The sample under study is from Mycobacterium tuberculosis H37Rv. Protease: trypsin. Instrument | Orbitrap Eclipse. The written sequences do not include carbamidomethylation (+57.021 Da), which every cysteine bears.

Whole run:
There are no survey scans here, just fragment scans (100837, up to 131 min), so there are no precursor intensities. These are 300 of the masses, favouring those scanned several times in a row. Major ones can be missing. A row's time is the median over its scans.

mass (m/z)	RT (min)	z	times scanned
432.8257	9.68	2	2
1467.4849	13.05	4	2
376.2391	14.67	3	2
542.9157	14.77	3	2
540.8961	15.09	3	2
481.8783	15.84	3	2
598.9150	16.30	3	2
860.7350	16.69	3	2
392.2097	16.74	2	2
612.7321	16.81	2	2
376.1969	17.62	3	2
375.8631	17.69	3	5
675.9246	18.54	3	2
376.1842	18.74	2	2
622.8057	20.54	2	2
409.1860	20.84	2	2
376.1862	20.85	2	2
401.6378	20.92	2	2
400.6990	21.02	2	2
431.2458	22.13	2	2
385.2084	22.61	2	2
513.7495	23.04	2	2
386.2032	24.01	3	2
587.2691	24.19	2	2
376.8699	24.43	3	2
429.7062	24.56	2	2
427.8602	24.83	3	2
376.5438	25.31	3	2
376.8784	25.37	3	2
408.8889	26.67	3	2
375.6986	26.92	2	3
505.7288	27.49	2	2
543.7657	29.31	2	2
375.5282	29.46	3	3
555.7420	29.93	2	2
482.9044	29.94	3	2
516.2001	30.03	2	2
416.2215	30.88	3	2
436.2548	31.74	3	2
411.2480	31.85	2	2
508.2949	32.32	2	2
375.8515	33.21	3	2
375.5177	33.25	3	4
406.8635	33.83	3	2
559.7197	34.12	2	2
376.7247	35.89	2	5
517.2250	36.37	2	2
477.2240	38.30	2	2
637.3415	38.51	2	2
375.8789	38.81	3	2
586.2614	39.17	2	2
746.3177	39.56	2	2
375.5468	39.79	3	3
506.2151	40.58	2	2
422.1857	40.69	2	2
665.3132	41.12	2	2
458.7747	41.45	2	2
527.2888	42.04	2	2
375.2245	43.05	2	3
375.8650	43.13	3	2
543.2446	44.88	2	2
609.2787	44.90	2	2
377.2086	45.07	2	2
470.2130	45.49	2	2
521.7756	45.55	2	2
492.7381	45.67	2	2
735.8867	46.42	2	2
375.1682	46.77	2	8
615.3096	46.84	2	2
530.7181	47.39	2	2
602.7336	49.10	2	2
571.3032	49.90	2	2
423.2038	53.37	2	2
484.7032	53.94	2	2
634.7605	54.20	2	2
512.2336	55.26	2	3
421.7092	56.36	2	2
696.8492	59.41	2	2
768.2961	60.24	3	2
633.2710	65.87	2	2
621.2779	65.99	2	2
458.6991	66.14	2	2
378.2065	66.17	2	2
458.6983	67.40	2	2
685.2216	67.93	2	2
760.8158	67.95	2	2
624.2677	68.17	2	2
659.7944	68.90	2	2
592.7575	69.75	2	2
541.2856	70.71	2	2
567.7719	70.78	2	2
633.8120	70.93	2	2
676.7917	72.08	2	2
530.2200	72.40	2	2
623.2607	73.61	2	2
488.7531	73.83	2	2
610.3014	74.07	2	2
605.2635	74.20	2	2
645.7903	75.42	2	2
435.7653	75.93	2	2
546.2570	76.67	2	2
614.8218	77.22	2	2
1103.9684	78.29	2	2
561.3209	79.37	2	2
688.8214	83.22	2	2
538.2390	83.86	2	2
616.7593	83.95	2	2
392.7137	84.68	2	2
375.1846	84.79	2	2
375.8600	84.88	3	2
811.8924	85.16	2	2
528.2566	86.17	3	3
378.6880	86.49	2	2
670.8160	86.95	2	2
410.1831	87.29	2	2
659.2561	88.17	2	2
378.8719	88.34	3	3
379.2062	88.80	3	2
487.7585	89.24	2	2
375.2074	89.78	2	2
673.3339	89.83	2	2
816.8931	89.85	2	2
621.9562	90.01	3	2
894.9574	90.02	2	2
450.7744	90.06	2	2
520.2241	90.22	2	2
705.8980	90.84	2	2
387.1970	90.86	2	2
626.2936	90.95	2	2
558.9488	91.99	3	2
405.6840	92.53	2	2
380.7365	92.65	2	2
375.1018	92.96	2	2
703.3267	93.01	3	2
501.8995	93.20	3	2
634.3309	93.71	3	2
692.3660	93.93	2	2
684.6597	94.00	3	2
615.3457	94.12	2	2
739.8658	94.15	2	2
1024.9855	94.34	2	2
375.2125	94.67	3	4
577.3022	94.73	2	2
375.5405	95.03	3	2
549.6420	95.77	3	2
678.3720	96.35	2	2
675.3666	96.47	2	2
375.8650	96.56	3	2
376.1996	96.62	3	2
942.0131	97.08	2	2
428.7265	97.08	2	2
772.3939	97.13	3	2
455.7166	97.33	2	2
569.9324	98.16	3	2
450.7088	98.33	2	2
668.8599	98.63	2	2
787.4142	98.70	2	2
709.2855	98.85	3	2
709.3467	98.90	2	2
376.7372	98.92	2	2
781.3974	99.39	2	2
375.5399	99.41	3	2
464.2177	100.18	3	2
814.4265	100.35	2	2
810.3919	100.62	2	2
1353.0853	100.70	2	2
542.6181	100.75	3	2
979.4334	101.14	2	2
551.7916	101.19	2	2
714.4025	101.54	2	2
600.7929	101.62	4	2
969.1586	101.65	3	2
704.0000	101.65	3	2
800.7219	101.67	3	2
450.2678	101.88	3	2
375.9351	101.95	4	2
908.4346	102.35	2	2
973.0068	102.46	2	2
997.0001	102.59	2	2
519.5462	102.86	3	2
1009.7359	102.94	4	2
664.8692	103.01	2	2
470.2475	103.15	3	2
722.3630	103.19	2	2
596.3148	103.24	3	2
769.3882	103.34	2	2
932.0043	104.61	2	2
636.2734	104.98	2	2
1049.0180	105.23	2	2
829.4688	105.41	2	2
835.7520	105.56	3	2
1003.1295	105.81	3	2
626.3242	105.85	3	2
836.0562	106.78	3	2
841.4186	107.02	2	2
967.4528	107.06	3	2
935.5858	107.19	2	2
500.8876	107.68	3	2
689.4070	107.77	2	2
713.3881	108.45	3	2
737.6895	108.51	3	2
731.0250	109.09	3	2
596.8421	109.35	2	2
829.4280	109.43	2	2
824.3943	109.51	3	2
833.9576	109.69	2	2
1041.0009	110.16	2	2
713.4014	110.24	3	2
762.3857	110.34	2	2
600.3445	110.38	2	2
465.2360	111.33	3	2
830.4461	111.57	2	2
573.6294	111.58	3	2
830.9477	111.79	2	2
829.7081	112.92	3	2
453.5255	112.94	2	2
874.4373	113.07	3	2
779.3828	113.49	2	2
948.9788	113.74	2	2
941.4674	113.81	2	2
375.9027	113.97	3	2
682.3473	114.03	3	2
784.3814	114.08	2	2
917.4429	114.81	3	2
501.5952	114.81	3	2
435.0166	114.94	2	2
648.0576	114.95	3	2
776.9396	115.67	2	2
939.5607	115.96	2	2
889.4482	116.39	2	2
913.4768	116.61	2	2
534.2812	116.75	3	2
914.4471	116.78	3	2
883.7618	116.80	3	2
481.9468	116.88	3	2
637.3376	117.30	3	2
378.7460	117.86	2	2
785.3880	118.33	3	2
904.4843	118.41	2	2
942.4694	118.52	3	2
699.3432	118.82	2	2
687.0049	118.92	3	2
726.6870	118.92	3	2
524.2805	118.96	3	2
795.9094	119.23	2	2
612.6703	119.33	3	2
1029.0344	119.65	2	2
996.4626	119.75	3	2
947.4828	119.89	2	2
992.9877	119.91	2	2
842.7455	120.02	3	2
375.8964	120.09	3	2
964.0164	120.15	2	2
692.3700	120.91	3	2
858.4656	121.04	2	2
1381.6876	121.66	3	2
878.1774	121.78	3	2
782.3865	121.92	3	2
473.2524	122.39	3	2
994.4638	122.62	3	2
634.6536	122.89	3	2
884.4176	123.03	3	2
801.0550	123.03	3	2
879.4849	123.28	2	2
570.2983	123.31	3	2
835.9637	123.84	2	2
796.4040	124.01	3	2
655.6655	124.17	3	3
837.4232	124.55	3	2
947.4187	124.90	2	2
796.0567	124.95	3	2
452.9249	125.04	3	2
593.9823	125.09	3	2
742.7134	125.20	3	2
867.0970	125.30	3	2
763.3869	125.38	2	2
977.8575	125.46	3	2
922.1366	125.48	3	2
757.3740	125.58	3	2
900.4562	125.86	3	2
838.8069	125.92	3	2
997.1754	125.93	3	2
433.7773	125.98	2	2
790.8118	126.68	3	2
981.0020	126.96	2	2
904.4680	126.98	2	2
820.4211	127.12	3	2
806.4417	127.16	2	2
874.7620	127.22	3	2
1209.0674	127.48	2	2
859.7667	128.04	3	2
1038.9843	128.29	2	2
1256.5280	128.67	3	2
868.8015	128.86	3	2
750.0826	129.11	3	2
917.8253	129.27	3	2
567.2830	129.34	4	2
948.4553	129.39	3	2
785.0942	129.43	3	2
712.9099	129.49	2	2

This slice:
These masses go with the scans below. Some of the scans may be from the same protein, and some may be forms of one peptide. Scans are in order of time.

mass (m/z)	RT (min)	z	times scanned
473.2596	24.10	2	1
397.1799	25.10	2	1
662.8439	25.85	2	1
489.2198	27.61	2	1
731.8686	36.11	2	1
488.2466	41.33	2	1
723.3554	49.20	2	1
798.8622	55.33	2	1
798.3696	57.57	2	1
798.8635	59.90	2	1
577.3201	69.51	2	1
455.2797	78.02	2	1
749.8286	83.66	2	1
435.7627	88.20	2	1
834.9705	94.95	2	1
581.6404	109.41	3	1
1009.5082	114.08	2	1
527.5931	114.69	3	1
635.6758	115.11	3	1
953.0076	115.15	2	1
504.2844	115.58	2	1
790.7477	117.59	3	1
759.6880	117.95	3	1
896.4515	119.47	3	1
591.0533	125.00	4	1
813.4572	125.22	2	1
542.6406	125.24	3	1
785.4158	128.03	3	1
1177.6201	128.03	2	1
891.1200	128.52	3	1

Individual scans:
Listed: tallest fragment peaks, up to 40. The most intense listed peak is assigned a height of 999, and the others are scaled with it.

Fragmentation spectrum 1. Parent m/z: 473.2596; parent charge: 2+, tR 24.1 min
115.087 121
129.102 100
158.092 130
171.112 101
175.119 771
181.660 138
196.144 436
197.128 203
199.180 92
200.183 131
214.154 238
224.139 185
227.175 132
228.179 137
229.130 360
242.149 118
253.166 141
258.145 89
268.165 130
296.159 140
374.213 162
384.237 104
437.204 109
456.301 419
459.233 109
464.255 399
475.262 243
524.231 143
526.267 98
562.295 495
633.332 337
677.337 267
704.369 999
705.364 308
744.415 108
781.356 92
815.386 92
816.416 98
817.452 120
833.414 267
Best hit: QLAASTAQR
Probability: 99%
Protein: Sensor histidine kinase NarS (narS, O53857)
Peak identities:
m/z 175.119: y1
m/z 374.213: y3
m/z 475.262: y4
m/z 562.295: y5
m/z 633.332: y6
m/z 704.369: y7
m/z 817.452: y8
m/z 242.149: b2
m/z 158.092: y1-NH3
m/z 229.130: y4-H2O++
m/z 224.139: b2-H2O
m/z 296.159: b3-NH3
m/z 214.154: a2
m/z 464.255: p-H2O++

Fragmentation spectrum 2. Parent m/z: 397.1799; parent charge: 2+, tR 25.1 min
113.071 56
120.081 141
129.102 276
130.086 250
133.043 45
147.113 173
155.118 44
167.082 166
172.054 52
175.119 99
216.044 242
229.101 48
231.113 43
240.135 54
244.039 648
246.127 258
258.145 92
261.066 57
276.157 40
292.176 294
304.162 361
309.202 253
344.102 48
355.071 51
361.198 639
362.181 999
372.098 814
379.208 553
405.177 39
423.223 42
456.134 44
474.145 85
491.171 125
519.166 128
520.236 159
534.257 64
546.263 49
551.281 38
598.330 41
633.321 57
Best hit: MAATDER
Probability: 90%
Protein: Molybdopterin biosynthesis protein moeX (ERS007739_03710, A0A916LEC2)
Peak identities:
m/z 175.119: y1
m/z 304.162: y2
m/z 520.236: y4
m/z 246.127: a3

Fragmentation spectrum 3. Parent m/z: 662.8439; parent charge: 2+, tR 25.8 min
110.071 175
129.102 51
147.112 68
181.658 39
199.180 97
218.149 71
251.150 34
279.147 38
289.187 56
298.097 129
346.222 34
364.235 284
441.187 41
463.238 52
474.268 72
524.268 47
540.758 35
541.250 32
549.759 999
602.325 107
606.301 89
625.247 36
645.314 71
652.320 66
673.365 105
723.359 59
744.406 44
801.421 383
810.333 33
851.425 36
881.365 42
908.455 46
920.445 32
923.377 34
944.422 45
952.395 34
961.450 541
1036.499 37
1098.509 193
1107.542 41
Best hit: IIHCGAAGAGQAAK
Probability: 99%
Protein: Probable 3-hydroxyisobutyrate dehydrogenase (mmsB, P9WNY5)
Peak identities:
m/z 147.112: y1
m/z 218.149: y2
m/z 289.187: y3
m/z 474.268: y5
m/z 602.325: y7
m/z 673.365: y8
m/z 744.406: y9
m/z 801.421: y10
m/z 961.450: y11
m/z 1098.509: y12
m/z 549.759: y12++
m/z 606.301: y13++
m/z 364.235: b3
m/z 524.268: b4
m/z 652.320: b6
m/z 723.359: b7
m/z 851.425: b9
m/z 1036.499: b11
m/z 1107.542: b12
m/z 129.102: y1-H2O
m/z 944.422: y11-NH3
m/z 541.250: y12-NH3++
m/z 346.222: b3-H2O
m/z 199.180: a2
m/z 251.150: internal-IH
m/z 298.097: internal-HC
m/z 110.071: immonium H

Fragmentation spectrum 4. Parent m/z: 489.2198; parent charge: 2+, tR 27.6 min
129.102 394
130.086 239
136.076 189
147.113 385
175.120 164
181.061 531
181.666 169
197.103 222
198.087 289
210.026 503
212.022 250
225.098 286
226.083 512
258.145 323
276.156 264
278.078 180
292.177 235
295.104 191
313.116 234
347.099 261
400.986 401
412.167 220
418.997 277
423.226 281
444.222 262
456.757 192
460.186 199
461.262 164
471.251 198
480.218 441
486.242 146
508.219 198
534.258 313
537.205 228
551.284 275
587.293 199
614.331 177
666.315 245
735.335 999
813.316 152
Best hit: none found

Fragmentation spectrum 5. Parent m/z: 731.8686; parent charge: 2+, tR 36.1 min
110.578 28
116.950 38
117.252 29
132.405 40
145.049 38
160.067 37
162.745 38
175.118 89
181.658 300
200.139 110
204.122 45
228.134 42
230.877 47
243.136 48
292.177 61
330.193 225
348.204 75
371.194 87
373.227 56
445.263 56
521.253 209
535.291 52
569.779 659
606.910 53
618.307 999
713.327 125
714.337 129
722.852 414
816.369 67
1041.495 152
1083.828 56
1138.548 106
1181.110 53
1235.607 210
Best hit: QVPPPQGDAEAPTR
Probability: 90%
Protein: Elongation factor 4 (lepA, P9WK97)
Peak identities:
m/z 175.118: y1
m/z 816.369: y8
m/z 1041.495: y10
m/z 521.253: y10++
m/z 1138.548: y11
m/z 569.779: y11++
m/z 1235.607: y12
m/z 618.307: y12++
m/z 228.134: b2
m/z 200.139: a2
m/z 722.852: p-H2O++

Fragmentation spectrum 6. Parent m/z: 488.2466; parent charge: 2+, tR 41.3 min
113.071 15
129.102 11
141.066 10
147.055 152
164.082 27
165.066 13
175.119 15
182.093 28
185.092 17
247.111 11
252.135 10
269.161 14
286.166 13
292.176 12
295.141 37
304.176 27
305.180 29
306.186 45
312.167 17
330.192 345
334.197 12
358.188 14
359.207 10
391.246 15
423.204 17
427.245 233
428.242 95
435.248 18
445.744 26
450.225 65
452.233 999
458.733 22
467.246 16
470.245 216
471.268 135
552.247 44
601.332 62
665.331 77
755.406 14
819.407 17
Best hit: not identified

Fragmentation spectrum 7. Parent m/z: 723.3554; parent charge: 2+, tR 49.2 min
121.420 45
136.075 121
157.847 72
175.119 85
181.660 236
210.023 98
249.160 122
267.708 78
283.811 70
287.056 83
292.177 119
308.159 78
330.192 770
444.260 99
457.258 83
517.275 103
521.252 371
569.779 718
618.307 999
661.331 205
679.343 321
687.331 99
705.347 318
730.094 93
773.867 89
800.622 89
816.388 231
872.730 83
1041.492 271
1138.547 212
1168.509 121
Against scan 5, this peptide measures about 17.03 Da lighter. The peaks in common include that scan's y1, y8, y10, y10++, y11, y11++ and y12++.
Best hit: (pyro)-QVPPPQGDAEAPTR
Probability: 90%
Protein: Elongation factor 4 (lepA, P9WK97)
Peak identities:
m/z 175.119: y1
m/z 444.260: y4
m/z 816.388: y8
m/z 1041.492: y10
m/z 521.252: y10++
m/z 1138.547: y11
m/z 569.779: y11++
m/z 618.307: y12++
m/z 308.159: b3

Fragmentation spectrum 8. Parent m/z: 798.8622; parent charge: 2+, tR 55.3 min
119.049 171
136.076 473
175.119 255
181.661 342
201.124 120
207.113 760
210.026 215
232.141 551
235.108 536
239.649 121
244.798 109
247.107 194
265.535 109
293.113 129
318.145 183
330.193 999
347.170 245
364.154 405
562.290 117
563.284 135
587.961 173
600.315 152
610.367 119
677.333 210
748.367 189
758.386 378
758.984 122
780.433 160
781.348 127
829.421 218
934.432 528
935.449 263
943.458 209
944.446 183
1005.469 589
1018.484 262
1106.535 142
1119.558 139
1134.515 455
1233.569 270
Best hit: AYEVEAGEATTQN(deam)GR
Probability: 99%
Protein: Thioredoxin (trxB1, L7N664)
Peak identities:
m/z 175.119: y1
m/z 232.141: y2
m/z 347.170: y3
m/z 677.333: y6
m/z 748.367: y7
m/z 934.432: y9
m/z 1005.469: y10
m/z 1134.515: y11
m/z 1233.569: y12
m/z 235.108: b2
m/z 364.154: b3
m/z 207.113: a2
m/z 293.113: internal-YE
m/z 136.076: immonium Y

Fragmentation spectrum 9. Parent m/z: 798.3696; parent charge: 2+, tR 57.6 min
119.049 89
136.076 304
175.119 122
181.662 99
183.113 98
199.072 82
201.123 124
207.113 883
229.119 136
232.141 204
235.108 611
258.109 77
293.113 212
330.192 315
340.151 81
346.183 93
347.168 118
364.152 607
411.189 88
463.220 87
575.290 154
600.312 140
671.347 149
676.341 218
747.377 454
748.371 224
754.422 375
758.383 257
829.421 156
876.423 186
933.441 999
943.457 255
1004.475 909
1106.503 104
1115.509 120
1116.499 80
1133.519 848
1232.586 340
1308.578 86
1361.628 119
Compared with scan 8, this peptide measures about 0.99 Da lighter. The peaks in common include that scan's b2, b3, y1 and y2. Moved by the same mass: that scan's y3 to 346.183, y6 to 676.341, y7 to 747.377, y9 to 933.441, y10 to 1004.475.
Best hit: AYEVEAGEATTQNGR
Probability: 99%
Protein: Thioredoxin (trxB1, L7N664)
Peak identities:
m/z 175.119: y1
m/z 232.141: y2
m/z 346.183: y3
m/z 575.290: y5
m/z 676.341: y6
m/z 747.377: y7
m/z 876.423: y8
m/z 933.441: y9
m/z 1004.475: y10
m/z 1133.519: y11
m/z 1232.586: y12
m/z 1361.628: y13
m/z 235.108: b2
m/z 364.152: b3
m/z 463.220: b4
m/z 1115.509: y11-H2O
m/z 1116.499: y11-NH3
m/z 207.113: a2
m/z 201.123: internal-EV-CO
m/z 229.119: internal-EV
m/z 258.109: internal-EAG
m/z 293.113: internal-YE
m/z 136.076: immonium Y
Likely co-fragmented peptide: ESADSYNASAGPVGDR (2+, m/z 798.35): y3 347.168, y6 600.312, y7 671.347, y8 758.383, y9 829.421, y10 943.457, y13 1308.578

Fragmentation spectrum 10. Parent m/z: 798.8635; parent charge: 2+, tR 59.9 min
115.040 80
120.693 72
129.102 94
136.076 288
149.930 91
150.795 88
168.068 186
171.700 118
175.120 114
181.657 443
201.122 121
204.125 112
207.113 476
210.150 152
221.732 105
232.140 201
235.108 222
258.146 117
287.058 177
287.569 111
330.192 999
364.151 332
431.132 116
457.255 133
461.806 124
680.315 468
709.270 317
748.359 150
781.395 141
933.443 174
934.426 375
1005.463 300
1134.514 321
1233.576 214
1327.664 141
Same precursor as scan 8, but 5 min later. Shared peaks include that scan's b3, y1, y2, y7, y9, y10, y11 and y12.
Best hit: AYEVEAGEATTQN(deam)GR
Probability: 95%
Protein: Thioredoxin (trxB1, L7N664)
Peak identities:
m/z 175.120: y1
m/z 232.140: y2
m/z 748.359: y7
m/z 934.426: y9
m/z 1005.463: y10
m/z 1134.514: y11
m/z 1233.576: y12
m/z 235.108: b2
m/z 364.151: b3
m/z 207.113: a2
m/z 136.076: immonium Y

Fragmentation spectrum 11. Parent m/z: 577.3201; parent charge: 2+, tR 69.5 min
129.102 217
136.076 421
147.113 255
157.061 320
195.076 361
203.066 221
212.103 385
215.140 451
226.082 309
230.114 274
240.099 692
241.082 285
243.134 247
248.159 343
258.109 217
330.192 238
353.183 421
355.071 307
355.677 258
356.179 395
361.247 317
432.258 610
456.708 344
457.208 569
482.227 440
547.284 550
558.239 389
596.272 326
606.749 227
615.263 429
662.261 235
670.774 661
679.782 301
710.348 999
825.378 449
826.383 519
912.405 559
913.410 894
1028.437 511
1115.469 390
Best hit: unknown
Some peaks fit a peptide that may have been co-isolated: QEIENSDSDYDREK (3+, m/z 576.58): y1 147.113, b2 258.109, y3 432.258, y4 547.284, y5 710.348, y6 825.378, y7 912.405

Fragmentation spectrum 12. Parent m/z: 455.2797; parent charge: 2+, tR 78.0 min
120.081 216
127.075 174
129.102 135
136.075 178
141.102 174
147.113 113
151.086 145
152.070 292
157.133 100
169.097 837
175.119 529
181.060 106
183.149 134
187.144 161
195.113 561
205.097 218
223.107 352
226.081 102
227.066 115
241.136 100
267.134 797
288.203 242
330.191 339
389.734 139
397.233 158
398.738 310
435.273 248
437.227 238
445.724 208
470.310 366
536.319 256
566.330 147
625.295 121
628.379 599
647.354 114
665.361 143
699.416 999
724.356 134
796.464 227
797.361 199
Best hit: LPAGTPVVR
Probability: 99%
Protein: Pyrroline-5-carboxylate reductase (proC, P9WHU7)
Peak identities:
m/z 175.119: y1
m/z 470.310: y4
m/z 628.379: y6
m/z 699.416: y7
m/z 796.464: y8
m/z 398.738: y8++
m/z 389.734: y8-H2O++
m/z 183.149: a2

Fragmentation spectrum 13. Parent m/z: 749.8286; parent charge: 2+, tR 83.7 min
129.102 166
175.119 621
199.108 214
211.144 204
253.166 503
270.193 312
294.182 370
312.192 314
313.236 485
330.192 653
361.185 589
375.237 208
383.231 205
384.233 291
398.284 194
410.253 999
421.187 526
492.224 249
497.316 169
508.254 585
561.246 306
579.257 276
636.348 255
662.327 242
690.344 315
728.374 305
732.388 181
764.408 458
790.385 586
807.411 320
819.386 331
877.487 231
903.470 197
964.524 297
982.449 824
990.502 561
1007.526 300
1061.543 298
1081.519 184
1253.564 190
Best hit: GGMGDVYEAEDTVR
Probability: 99%
Protein: Serine/threonine-protein kinase PknE (pknE, P9WI77)
Peak identities:
m/z 175.119: y1
m/z 375.237: y3
m/z 690.344: y6
m/z 819.386: y7
m/z 982.449: y8
m/z 1081.519: y9
m/z 1253.564: y11

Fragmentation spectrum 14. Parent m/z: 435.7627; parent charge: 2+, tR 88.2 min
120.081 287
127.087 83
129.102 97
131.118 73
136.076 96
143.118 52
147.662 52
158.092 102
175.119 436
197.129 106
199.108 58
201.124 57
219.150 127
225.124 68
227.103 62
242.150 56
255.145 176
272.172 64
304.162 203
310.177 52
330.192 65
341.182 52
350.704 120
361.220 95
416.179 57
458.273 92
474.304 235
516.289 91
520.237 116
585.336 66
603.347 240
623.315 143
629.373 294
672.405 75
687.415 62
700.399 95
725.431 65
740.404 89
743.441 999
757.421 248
Best hit: VAAALAAGAR
Probability: 90%
Protein: DhaL domain-containing protein (Rv2975c, P95120)
Peak identities:
m/z 175.119: y1
m/z 629.373: y7
m/z 242.150: b3
m/z 158.092: y1-NH3
m/z 143.118: a2
Likely co-fragmented peptide: LGPELSVR (2+, m/z 435.76): y3 361.220, y4 474.304, y5 603.347, y6 700.399, y7 757.421

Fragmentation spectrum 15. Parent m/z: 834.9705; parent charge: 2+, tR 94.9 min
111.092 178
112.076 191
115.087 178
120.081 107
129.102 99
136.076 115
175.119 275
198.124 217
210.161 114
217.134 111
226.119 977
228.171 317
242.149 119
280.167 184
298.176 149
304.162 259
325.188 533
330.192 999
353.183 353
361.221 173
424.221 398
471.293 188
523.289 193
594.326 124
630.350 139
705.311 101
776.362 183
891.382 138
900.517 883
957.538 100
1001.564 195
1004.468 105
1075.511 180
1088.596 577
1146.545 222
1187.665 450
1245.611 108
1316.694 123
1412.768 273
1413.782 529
Best hit: no confident match

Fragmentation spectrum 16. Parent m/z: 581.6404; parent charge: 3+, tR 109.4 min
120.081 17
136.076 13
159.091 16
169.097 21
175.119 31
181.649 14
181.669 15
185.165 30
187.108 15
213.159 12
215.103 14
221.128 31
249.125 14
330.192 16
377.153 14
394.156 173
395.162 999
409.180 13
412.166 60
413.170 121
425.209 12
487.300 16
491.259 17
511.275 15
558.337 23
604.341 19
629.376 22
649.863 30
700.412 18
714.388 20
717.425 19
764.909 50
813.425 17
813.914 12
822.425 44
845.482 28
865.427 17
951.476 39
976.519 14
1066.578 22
Best hit: VDTEAERELAAAAQIR
Probability: 90%
Protein: Thioredoxin (trxB1, L7N664)
Peak identities:
m/z 175.119: y1
m/z 487.300: y4
m/z 558.337: y5
m/z 629.376: y6
m/z 700.412: y7
m/z 649.863: y12++
m/z 714.388: y13++
m/z 764.909: y14++
m/z 822.425: y15++
m/z 215.103: b2
m/z 813.425: y15-H2O++
m/z 813.914: y15-NH3++
m/z 187.108: a2

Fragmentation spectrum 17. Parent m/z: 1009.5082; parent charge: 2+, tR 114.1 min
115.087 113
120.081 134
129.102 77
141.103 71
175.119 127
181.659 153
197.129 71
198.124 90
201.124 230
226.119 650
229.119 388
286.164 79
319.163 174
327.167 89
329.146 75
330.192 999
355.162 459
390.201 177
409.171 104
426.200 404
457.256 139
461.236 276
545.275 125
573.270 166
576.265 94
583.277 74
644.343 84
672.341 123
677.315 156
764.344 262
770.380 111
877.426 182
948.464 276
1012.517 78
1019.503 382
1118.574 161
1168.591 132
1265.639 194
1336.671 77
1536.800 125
Best hit: VEVPQEAFVAALSTDAAGDK
Probability: 99%
Protein: Elongation factor 4 (lepA, P9WK97)
Peak identities:
m/z 319.163: y3
m/z 390.201: y4
m/z 461.236: y5
m/z 576.265: y6
m/z 677.315: y7
m/z 764.344: y8
m/z 877.426: y9
m/z 948.464: y10
m/z 1019.503: y11
m/z 1118.574: y12
m/z 1265.639: y13
m/z 1336.671: y14
m/z 229.119: b2
m/z 129.102: y1-H2O
m/z 201.124: a2
m/z 197.129: internal-VP
m/z 198.124: internal-PQ-CO
m/z 226.119: internal-PQ
m/z 329.146: internal-QEA
m/z 355.162: internal-PQE
m/z 426.200: internal-PQEA
m/z 573.270: internal-PQEAF
m/z 672.341: internal-PQEAFV
m/z 120.081: immonium F

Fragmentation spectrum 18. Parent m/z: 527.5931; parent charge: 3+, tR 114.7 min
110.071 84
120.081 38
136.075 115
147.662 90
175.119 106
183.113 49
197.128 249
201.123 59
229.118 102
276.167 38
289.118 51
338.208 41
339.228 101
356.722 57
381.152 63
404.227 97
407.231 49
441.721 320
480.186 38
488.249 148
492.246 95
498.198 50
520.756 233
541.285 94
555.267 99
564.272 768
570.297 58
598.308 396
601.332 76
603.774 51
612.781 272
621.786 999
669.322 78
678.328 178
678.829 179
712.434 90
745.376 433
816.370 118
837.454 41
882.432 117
Best hit: RGELGGMDYLSPER selected as M+1
Probability: 75%
Other candidates: something unlisted (prob. 25%)
Protein: Elongation factor 4 (lepA, P9WK97), if the peptide is right
Peak identities:
m/z 175.119: y1
m/z 488.249: y4
m/z 601.332: y5
m/z 570.297: b6
m/z 816.370: b8
m/z 136.075: immonium Y

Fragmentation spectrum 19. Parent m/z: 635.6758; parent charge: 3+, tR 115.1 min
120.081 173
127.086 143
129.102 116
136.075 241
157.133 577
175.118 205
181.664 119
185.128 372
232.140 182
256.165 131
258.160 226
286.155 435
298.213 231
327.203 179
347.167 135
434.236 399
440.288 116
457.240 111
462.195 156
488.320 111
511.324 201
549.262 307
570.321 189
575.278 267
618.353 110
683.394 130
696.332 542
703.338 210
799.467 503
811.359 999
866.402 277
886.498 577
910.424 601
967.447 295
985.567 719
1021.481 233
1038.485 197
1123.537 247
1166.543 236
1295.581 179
Best hit: IAGGSLAIVGVTYQLDDGR
Probability: 99%
Protein: Carbonic anhydrase 2 (mtcA2, P9WPJ9)
Peak identities:
m/z 175.118: y1
m/z 232.140: y2
m/z 347.167: y3
m/z 462.195: y4
m/z 575.278: y5
m/z 703.338: y6
m/z 866.402: y7
m/z 967.447: y8
m/z 1123.537: y10
m/z 185.128: b2
m/z 570.321: b7
m/z 157.133: a2
m/z 256.165: internal-VGV
m/z 136.075: immonium Y
Likely co-fragmented peptide: AILAAAVEGAQVDFDTASR (3+, m/z 635.66): b3 298.213, y4 434.236, b5 440.288, b6 511.324, y5 549.262, y6 696.332, y7 811.359, y8 910.424, y9 1038.485, y11 1166.543, y12 1295.581

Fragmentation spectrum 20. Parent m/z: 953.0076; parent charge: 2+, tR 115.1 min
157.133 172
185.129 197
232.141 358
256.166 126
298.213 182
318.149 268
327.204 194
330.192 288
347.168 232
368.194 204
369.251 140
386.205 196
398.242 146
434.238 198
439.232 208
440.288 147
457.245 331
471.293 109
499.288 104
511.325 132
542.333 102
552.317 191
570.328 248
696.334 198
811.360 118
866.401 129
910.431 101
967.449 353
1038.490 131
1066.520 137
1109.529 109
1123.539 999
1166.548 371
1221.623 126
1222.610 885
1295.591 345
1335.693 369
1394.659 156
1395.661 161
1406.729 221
Same neutral mass as scan 19, in a different charge state and at about the same time. Shared peaks include that scan's b2, b7, y2, y3, y7, y8 and y10.
Best hit: IAGGSLAIVGVTYQLDDGR
Probability: 99%
Protein: Carbonic anhydrase 2 (mtcA2, P9WPJ9)
Peak identities:
m/z 232.141: y2
m/z 347.168: y3
m/z 866.401: y7
m/z 967.449: y8
m/z 1066.520: y9
m/z 1123.539: y10
m/z 1222.610: y11
m/z 1335.693: y12
m/z 1406.729: y13
m/z 185.129: b2
m/z 386.205: b5
m/z 499.288: b6
m/z 570.328: b7
m/z 368.194: b5-H2O
m/z 552.317: b7-H2O
m/z 157.133: a2
m/z 471.293: a6
m/z 542.333: a7
m/z 256.166: internal-VGV
Likely co-fragmented peptide: AILAAAVEGAQVDFDTASR (2+, m/z 952.99): b3 298.213, b4 369.251, y4 434.238, b5 440.288, b6 511.325, y6 696.334, y7 811.360, y8 910.431, y9 1038.490, y10 1109.529, y11 1166.548, y12 1295.591, y13 1394.659

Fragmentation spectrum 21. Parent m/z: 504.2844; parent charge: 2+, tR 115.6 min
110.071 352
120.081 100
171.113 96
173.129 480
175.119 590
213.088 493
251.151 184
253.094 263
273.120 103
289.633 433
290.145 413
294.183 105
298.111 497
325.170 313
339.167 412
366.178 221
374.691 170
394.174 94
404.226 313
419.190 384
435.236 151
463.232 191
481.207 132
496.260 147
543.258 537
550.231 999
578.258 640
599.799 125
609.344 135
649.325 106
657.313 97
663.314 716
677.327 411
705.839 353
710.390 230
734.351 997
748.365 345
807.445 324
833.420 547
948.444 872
Best hit: SIPTIMAFK
Probability: 90%
Protein: Thioredoxin (trxB1, L7N664)
Peak identities:
m/z 294.183: y2
m/z 496.260: y4
m/z 609.344: y5
m/z 710.390: y6
m/z 807.445: y7
m/z 404.226: y7++
m/z 173.129: a2
m/z 120.081: immonium F
Likely co-fragmented peptide: VPDIHDVALMEDR (3+, m/z 503.92): y1 175.119, y2 290.145, y3 419.190, y4 550.231, y5 663.314, b6 677.327, y6 734.351, y7 833.420, y8 948.444

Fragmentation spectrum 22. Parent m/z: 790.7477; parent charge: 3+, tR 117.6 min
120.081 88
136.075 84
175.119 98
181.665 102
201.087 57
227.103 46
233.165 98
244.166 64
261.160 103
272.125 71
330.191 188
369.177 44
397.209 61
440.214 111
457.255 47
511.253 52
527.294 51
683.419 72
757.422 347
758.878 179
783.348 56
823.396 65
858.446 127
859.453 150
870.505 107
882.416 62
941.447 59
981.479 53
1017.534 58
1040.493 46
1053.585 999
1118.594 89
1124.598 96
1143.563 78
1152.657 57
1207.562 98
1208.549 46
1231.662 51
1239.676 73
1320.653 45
Best hit: SAPEAVAEADVVITM(ox)LPTGEVVR
Probability: 90%
Protein: Probable 3-hydroxyisobutyrate dehydrogenase (mmsB, P9WNY5)
Peak identities:
m/z 175.119: y1
m/z 757.422: y7
m/z 870.505: y8
m/z 1017.534: y9
m/z 1118.594: y10
m/z 1231.662: y11
m/z 1040.493: b11

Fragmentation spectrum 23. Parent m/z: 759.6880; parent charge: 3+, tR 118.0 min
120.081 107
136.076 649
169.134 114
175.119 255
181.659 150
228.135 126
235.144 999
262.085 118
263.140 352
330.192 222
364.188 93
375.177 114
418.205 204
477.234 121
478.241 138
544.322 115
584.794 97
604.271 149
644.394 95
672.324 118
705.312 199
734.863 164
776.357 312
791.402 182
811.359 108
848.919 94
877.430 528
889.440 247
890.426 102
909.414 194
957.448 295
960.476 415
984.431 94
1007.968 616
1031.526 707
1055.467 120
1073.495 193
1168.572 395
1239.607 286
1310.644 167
Best hit: YVTCGDLSAAAHAALATADQDR
Probability: 99%
Protein: Serine/threonine-protein kinase PknE (pknE, P9WI77)
Peak identities:
m/z 175.119: y1
m/z 418.205: y3
m/z 604.271: y5
m/z 705.312: y6
m/z 776.357: y7
m/z 889.440: y8
m/z 960.476: y9
m/z 1168.572: y11
m/z 584.794: y11++
m/z 1239.607: y12
m/z 1310.644: y13
m/z 734.863: y15++
m/z 791.402: y16++
m/z 848.919: y17++
m/z 877.430: y18++
m/z 957.448: y19++
m/z 1007.968: y20++
m/z 263.140: b2
m/z 364.188: b3
m/z 235.144: a2
m/z 262.085: internal-TC
m/z 136.076: immonium Y

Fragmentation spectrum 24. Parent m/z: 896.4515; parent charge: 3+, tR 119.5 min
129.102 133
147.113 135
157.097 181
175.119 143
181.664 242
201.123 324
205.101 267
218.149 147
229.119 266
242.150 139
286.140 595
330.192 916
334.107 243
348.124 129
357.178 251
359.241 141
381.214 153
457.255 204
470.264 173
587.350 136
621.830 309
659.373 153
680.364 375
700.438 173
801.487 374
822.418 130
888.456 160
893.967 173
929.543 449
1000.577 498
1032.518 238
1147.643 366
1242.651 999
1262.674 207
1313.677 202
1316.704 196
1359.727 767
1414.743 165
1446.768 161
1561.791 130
Best hit: DLGLAM(ox)DAVAATGATAPLGSHAADIYAK
Probability: 90%
Protein: Probable 3-hydroxyisobutyrate dehydrogenase (mmsB, P9WNY5)
Peak identities:
m/z 147.113: y1
m/z 218.149: y2
m/z 381.214: y3
m/z 680.364: y6
m/z 888.456: y8
m/z 1032.518: y10
m/z 1242.651: y12
m/z 621.830: y12++
m/z 1313.677: y13
m/z 1414.743: y14
m/z 822.418: y17++
m/z 229.119: b2
m/z 286.140: b3
m/z 470.264: b5
m/z 129.102: y1-H2O
m/z 201.123: a2
m/z 242.150: internal-GLA
m/z 334.107: internal-AM(ox)D
m/z 357.178: internal-DAVA
Likely co-fragmented peptide: TMDSPDFAQTIEVAIR (2+, m/z 897.44): y1 175.119, b3 348.124, y3 359.241, y5 587.350, y6 700.438, y7 801.487, y8 929.543, y9 1000.577, y10 1147.643, y11 1262.674, y12 1359.727, y13 1446.768, y14 1561.791

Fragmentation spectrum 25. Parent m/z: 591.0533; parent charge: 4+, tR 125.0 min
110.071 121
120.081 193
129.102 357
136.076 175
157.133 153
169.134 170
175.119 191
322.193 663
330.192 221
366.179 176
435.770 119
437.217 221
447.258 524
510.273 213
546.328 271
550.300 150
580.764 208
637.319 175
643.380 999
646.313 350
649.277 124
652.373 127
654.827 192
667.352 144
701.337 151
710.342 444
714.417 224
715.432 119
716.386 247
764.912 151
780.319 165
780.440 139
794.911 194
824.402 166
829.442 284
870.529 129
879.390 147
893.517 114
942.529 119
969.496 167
Best hit: EVHALAESHGM(ox)LQLDAPVSGGVK
Probability: 90%
Protein: Probable 3-hydroxyisobutyrate dehydrogenase (mmsB, P9WNY5)
Peak identities:
m/z 447.258: y5
m/z 546.328: y6
m/z 643.380: y7
m/z 322.193: y7++
m/z 714.417: y8
m/z 829.442: y9
m/z 942.529: y10
m/z 366.179: b3
m/z 437.217: b4
m/z 550.300: b5
m/z 646.313: b12++
m/z 710.342: b13++
m/z 824.402: b15++
m/z 129.102: y1-H2O
m/z 580.764: b11-H2O++
m/z 701.337: b13-H2O++
m/z 110.071: immonium H

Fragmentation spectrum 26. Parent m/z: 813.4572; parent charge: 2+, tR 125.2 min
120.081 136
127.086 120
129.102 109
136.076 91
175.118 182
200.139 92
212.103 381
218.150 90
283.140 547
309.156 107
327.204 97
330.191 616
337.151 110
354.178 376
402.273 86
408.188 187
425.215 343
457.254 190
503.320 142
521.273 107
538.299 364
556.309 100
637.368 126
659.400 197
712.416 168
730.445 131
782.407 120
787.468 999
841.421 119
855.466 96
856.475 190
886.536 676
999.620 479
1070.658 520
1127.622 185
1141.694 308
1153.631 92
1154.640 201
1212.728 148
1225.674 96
Best hit: AMPNAAALVGAGVTALAK
Probability: 99%
Protein: Pyrroline-5-carboxylate reductase (proC, P9WHU7)
Peak identities:
m/z 218.150: y2
m/z 402.273: y4
m/z 503.320: y5
m/z 730.445: y8
m/z 787.468: y9
m/z 886.536: y10
m/z 999.620: y11
m/z 1070.658: y12
m/z 1141.694: y13
m/z 1212.728: y14
m/z 712.416: y16++
m/z 129.102: y1-H2O
m/z 200.139: y2-H2O
m/z 212.103: internal-PN
m/z 283.140: internal-PNA
m/z 327.204: internal-AAAL
m/z 354.178: internal-PNAA
m/z 425.215: internal-PNAAA
m/z 538.299: internal-PNAAAL

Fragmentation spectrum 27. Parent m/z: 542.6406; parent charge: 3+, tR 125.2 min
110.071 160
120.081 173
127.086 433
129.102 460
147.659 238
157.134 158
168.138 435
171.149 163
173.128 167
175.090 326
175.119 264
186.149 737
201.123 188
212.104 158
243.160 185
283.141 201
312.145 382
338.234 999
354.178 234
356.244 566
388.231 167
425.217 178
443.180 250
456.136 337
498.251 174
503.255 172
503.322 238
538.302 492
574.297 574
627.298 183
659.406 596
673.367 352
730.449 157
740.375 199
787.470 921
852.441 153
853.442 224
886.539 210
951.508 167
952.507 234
The same neutral mass as scan 26, in a different charge state and at about the same time. Shared peaks include that scan's y5, y8, y9 and y10.
Best hit: AMPNAAALVGAGVTALAK
Probability: 90%
Protein: Pyrroline-5-carboxylate reductase (proC, P9WHU7)
Peak identities:
m/z 503.322: y5
m/z 659.406: y7
m/z 730.449: y8
m/z 787.470: y9
m/z 886.539: y10
m/z 627.298: b7
m/z 740.375: b8
m/z 129.102: y1-H2O
m/z 201.123: y2-NH3
m/z 243.160: y5-H2O++
m/z 175.090: a2
m/z 283.141: internal-PNA
m/z 354.178: internal-PNAA
m/z 425.217: internal-PNAAA
m/z 538.302: internal-PNAAAL

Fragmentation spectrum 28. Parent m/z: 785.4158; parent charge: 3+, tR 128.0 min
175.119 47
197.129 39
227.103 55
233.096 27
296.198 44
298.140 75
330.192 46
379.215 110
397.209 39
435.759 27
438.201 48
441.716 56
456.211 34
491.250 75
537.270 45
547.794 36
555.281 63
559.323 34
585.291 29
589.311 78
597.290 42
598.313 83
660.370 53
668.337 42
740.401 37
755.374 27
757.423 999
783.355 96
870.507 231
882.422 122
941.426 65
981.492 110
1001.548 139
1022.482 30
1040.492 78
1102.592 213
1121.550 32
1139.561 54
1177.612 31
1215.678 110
Compared with scan 22, this peptide measures about 16.00 Da lighter. The peaks in common include that scan's b11, y1, y7 and y8. Moved by the same mass: that scan's y9 to 1001.548, y10 to 1102.592, y11 to 1215.678.
Best hit: SAPEAVAEADVVITMLPTGEVVR
Probability: 99%
Protein: Probable 3-hydroxyisobutyrate dehydrogenase (mmsB, P9WNY5)
Peak identities:
m/z 175.119: y1
m/z 559.323: y5
m/z 660.370: y6
m/z 757.423: y7
m/z 379.215: y7++
m/z 870.507: y8
m/z 435.759: y8++
m/z 1001.548: y9
m/z 1102.592: y10
m/z 1215.678: y11
m/z 456.211: b5
m/z 555.281: b6
m/z 941.426: b10
m/z 1040.492: b11
m/z 1139.561: b12
m/z 740.401: y7-NH3
m/z 438.201: b5-H2O
m/z 537.270: b6-H2O
m/z 1022.482: b11-H2O
m/z 1121.550: b12-H2O
m/z 227.103: internal-PE
m/z 233.096: internal-TM
m/z 298.140: internal-APE
m/z 397.209: internal-PEAV
m/z 597.290: internal-PEAVAE

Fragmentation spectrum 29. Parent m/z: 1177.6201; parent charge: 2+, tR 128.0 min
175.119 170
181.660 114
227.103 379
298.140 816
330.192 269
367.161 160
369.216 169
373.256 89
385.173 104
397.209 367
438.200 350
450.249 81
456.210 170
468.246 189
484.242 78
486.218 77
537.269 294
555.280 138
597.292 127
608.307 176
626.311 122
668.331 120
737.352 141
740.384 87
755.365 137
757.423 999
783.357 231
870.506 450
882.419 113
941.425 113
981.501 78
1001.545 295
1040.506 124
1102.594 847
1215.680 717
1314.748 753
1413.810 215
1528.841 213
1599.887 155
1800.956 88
Same neutral mass as scan 28, in a different charge state and at about the same time. The peaks in common include scan 28's b10, b11, y1, y7, y8, y9, y10 and y11.
Best hit: SAPEAVAEADVVITMLPTGEVVR
Probability: 99%
Protein: Probable 3-hydroxyisobutyrate dehydrogenase (mmsB, P9WNY5)
Peak identities:
m/z 175.119: y1
m/z 373.256: y3
m/z 757.423: y7
m/z 870.506: y8
m/z 1001.545: y9
m/z 1102.594: y10
m/z 1215.680: y11
m/z 1314.748: y12
m/z 1413.810: y13
m/z 1528.841: y14
m/z 1599.887: y15
m/z 385.173: b4
m/z 456.210: b5
m/z 555.280: b6
m/z 626.311: b7
m/z 755.365: b8
m/z 941.425: b10
m/z 1040.506: b11
m/z 367.161: b4-H2O
m/z 438.200: b5-H2O
m/z 537.269: b6-H2O
m/z 608.307: b7-H2O
m/z 737.352: b8-H2O
m/z 227.103: internal-PE
m/z 298.140: internal-APE
m/z 369.216: internal-LPTG
m/z 397.209: internal-PEAV
m/z 468.246: internal-PEAVA
m/z 484.242: internal-PTGEV
m/z 597.292: internal-PEAVAE

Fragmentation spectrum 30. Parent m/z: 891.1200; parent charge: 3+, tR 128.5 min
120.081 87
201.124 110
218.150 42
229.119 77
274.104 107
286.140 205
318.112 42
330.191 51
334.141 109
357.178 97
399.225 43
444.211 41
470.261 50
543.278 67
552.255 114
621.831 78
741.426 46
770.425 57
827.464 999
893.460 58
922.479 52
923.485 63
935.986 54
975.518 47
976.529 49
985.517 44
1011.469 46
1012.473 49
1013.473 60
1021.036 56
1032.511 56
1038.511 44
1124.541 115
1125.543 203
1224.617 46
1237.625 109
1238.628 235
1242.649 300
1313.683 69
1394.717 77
Compared with scan 24, this peptide measures about 15.99 Da lighter. Recurring here: scan 24's b2, b3, b5, y2, y10, y12, y12++ and y13.
Best hit: DLGLAMDAVAATGATAPLGSHAADIYAK
Probability: 90%
Protein: Probable 3-hydroxyisobutyrate dehydrogenase (mmsB, P9WNY5)
Peak identities:
m/z 218.150: y2
m/z 1032.511: y10
m/z 1242.649: y12
m/z 621.831: y12++
m/z 1313.683: y13
m/z 893.460: y19++
m/z 229.119: b2
m/z 286.140: b3
m/z 399.225: b4
m/z 470.261: b5
m/z 201.124: a2
m/z 318.112: internal-AMD
m/z 357.178: internal-DAVA
Likely co-fragmented peptide: TGDLGVISDGELFIMGR (2+, m/z 890.45): b3 274.104, b5 444.211, b6 543.278, y8 922.479, y10 1124.541, y11 1237.625

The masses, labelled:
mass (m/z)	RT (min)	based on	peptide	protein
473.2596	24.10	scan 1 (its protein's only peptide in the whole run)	QLAASTAQR	narS (rests on one peptide)
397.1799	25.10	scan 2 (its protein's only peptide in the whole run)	MAATDER	Molybdopterin biosynthesis protein moeX (A0A916LEC2) (rests on one peptide)
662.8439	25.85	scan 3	IIHCGAAGAGQAAK	mmsB
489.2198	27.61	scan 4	not assigned	-
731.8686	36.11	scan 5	QVPPPQGDAEAPTR	lepA
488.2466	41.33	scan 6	not assigned	-
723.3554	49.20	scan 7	(pyro)-QVPPPQGDAEAPTR	lepA
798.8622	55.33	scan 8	AYEVEAGEATTQN(deam)GR	trxB1
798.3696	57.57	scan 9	AYEVEAGEATTQNGR	trxB1
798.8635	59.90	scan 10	AYEVEAGEATTQN(deam)GR	trxB1
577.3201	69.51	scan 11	not assigned	-
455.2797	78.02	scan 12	LPAGTPVVR	proC
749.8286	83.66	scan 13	GGMGDVYEAEDTVR	pknE
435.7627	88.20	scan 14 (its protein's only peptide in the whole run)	VAAALAAGAR	DhaL domain-containing protein (P95120) (rests on one peptide)
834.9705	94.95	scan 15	not assigned	-
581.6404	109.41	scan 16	VDTEAERELAAAAQIR	trxB1
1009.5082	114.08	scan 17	VEVPQEAFVAALSTDAAGDK	lepA
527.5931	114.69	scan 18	RGELGGMDYLSPER selected as M+1 (uncertain)	lepA, if the peptide is right
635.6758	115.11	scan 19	IAGGSLAIVGVTYQLDDGR	mtcA2
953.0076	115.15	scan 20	IAGGSLAIVGVTYQLDDGR	mtcA2
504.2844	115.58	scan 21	SIPTIMAFK	trxB1
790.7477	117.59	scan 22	SAPEAVAEADVVITM(ox)LPTGEVVR	mmsB
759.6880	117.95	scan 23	YVTCGDLSAAAHAALATADQDR	pknE
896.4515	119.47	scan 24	DLGLAM(ox)DAVAATGATAPLGSHAADIYAK	mmsB
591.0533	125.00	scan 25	EVHALAESHGM(ox)LQLDAPVSGGVK	mmsB
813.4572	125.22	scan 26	AMPNAAALVGAGVTALAK	proC
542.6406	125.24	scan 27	AMPNAAALVGAGVTALAK	proC
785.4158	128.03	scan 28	SAPEAVAEADVVITMLPTGEVVR	mmsB
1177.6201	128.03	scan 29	SAPEAVAEADVVITMLPTGEVVR	mmsB
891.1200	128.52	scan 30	DLGLAMDAVAATGATAPLGSHAADIYAK	mmsB

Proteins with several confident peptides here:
- Scans 3, 22, 24, 25, 28, 29 and 30: 4 peptides of Probable 3-hydroxyisobutyrate dehydrogenase (mmsB, P9WNY5). These scans cover residues 50-72, 101-123, 155-168 and 244-271 of its 294 residues.
- Scans 5, 7 and 17: 2 peptides of Elongation factor 4 (lepA, P9WK97). These scans cover residues 226-239 and 631-650 of its 653 residues. Scan 18 may belong here too.
- Scans 8, 9, 10, 16 and 21: 3 peptides of Thioredoxin (trxB1, L7N664). These scans cover residues 55-79 and 105-119 of its 123 residues.
- Scans 12, 26 and 27: 2 peptides of Pyrroline-5-carboxylate reductase (proC, P9WHU7). These scans cover residues 116-142 of its 295 residues.
- Scans 13 and 23: 2 peptides of Serine/threonine-protein kinase PknE (pknE, P9WI77). These scans cover residues 25-38 and 261-282 of its 566 residues.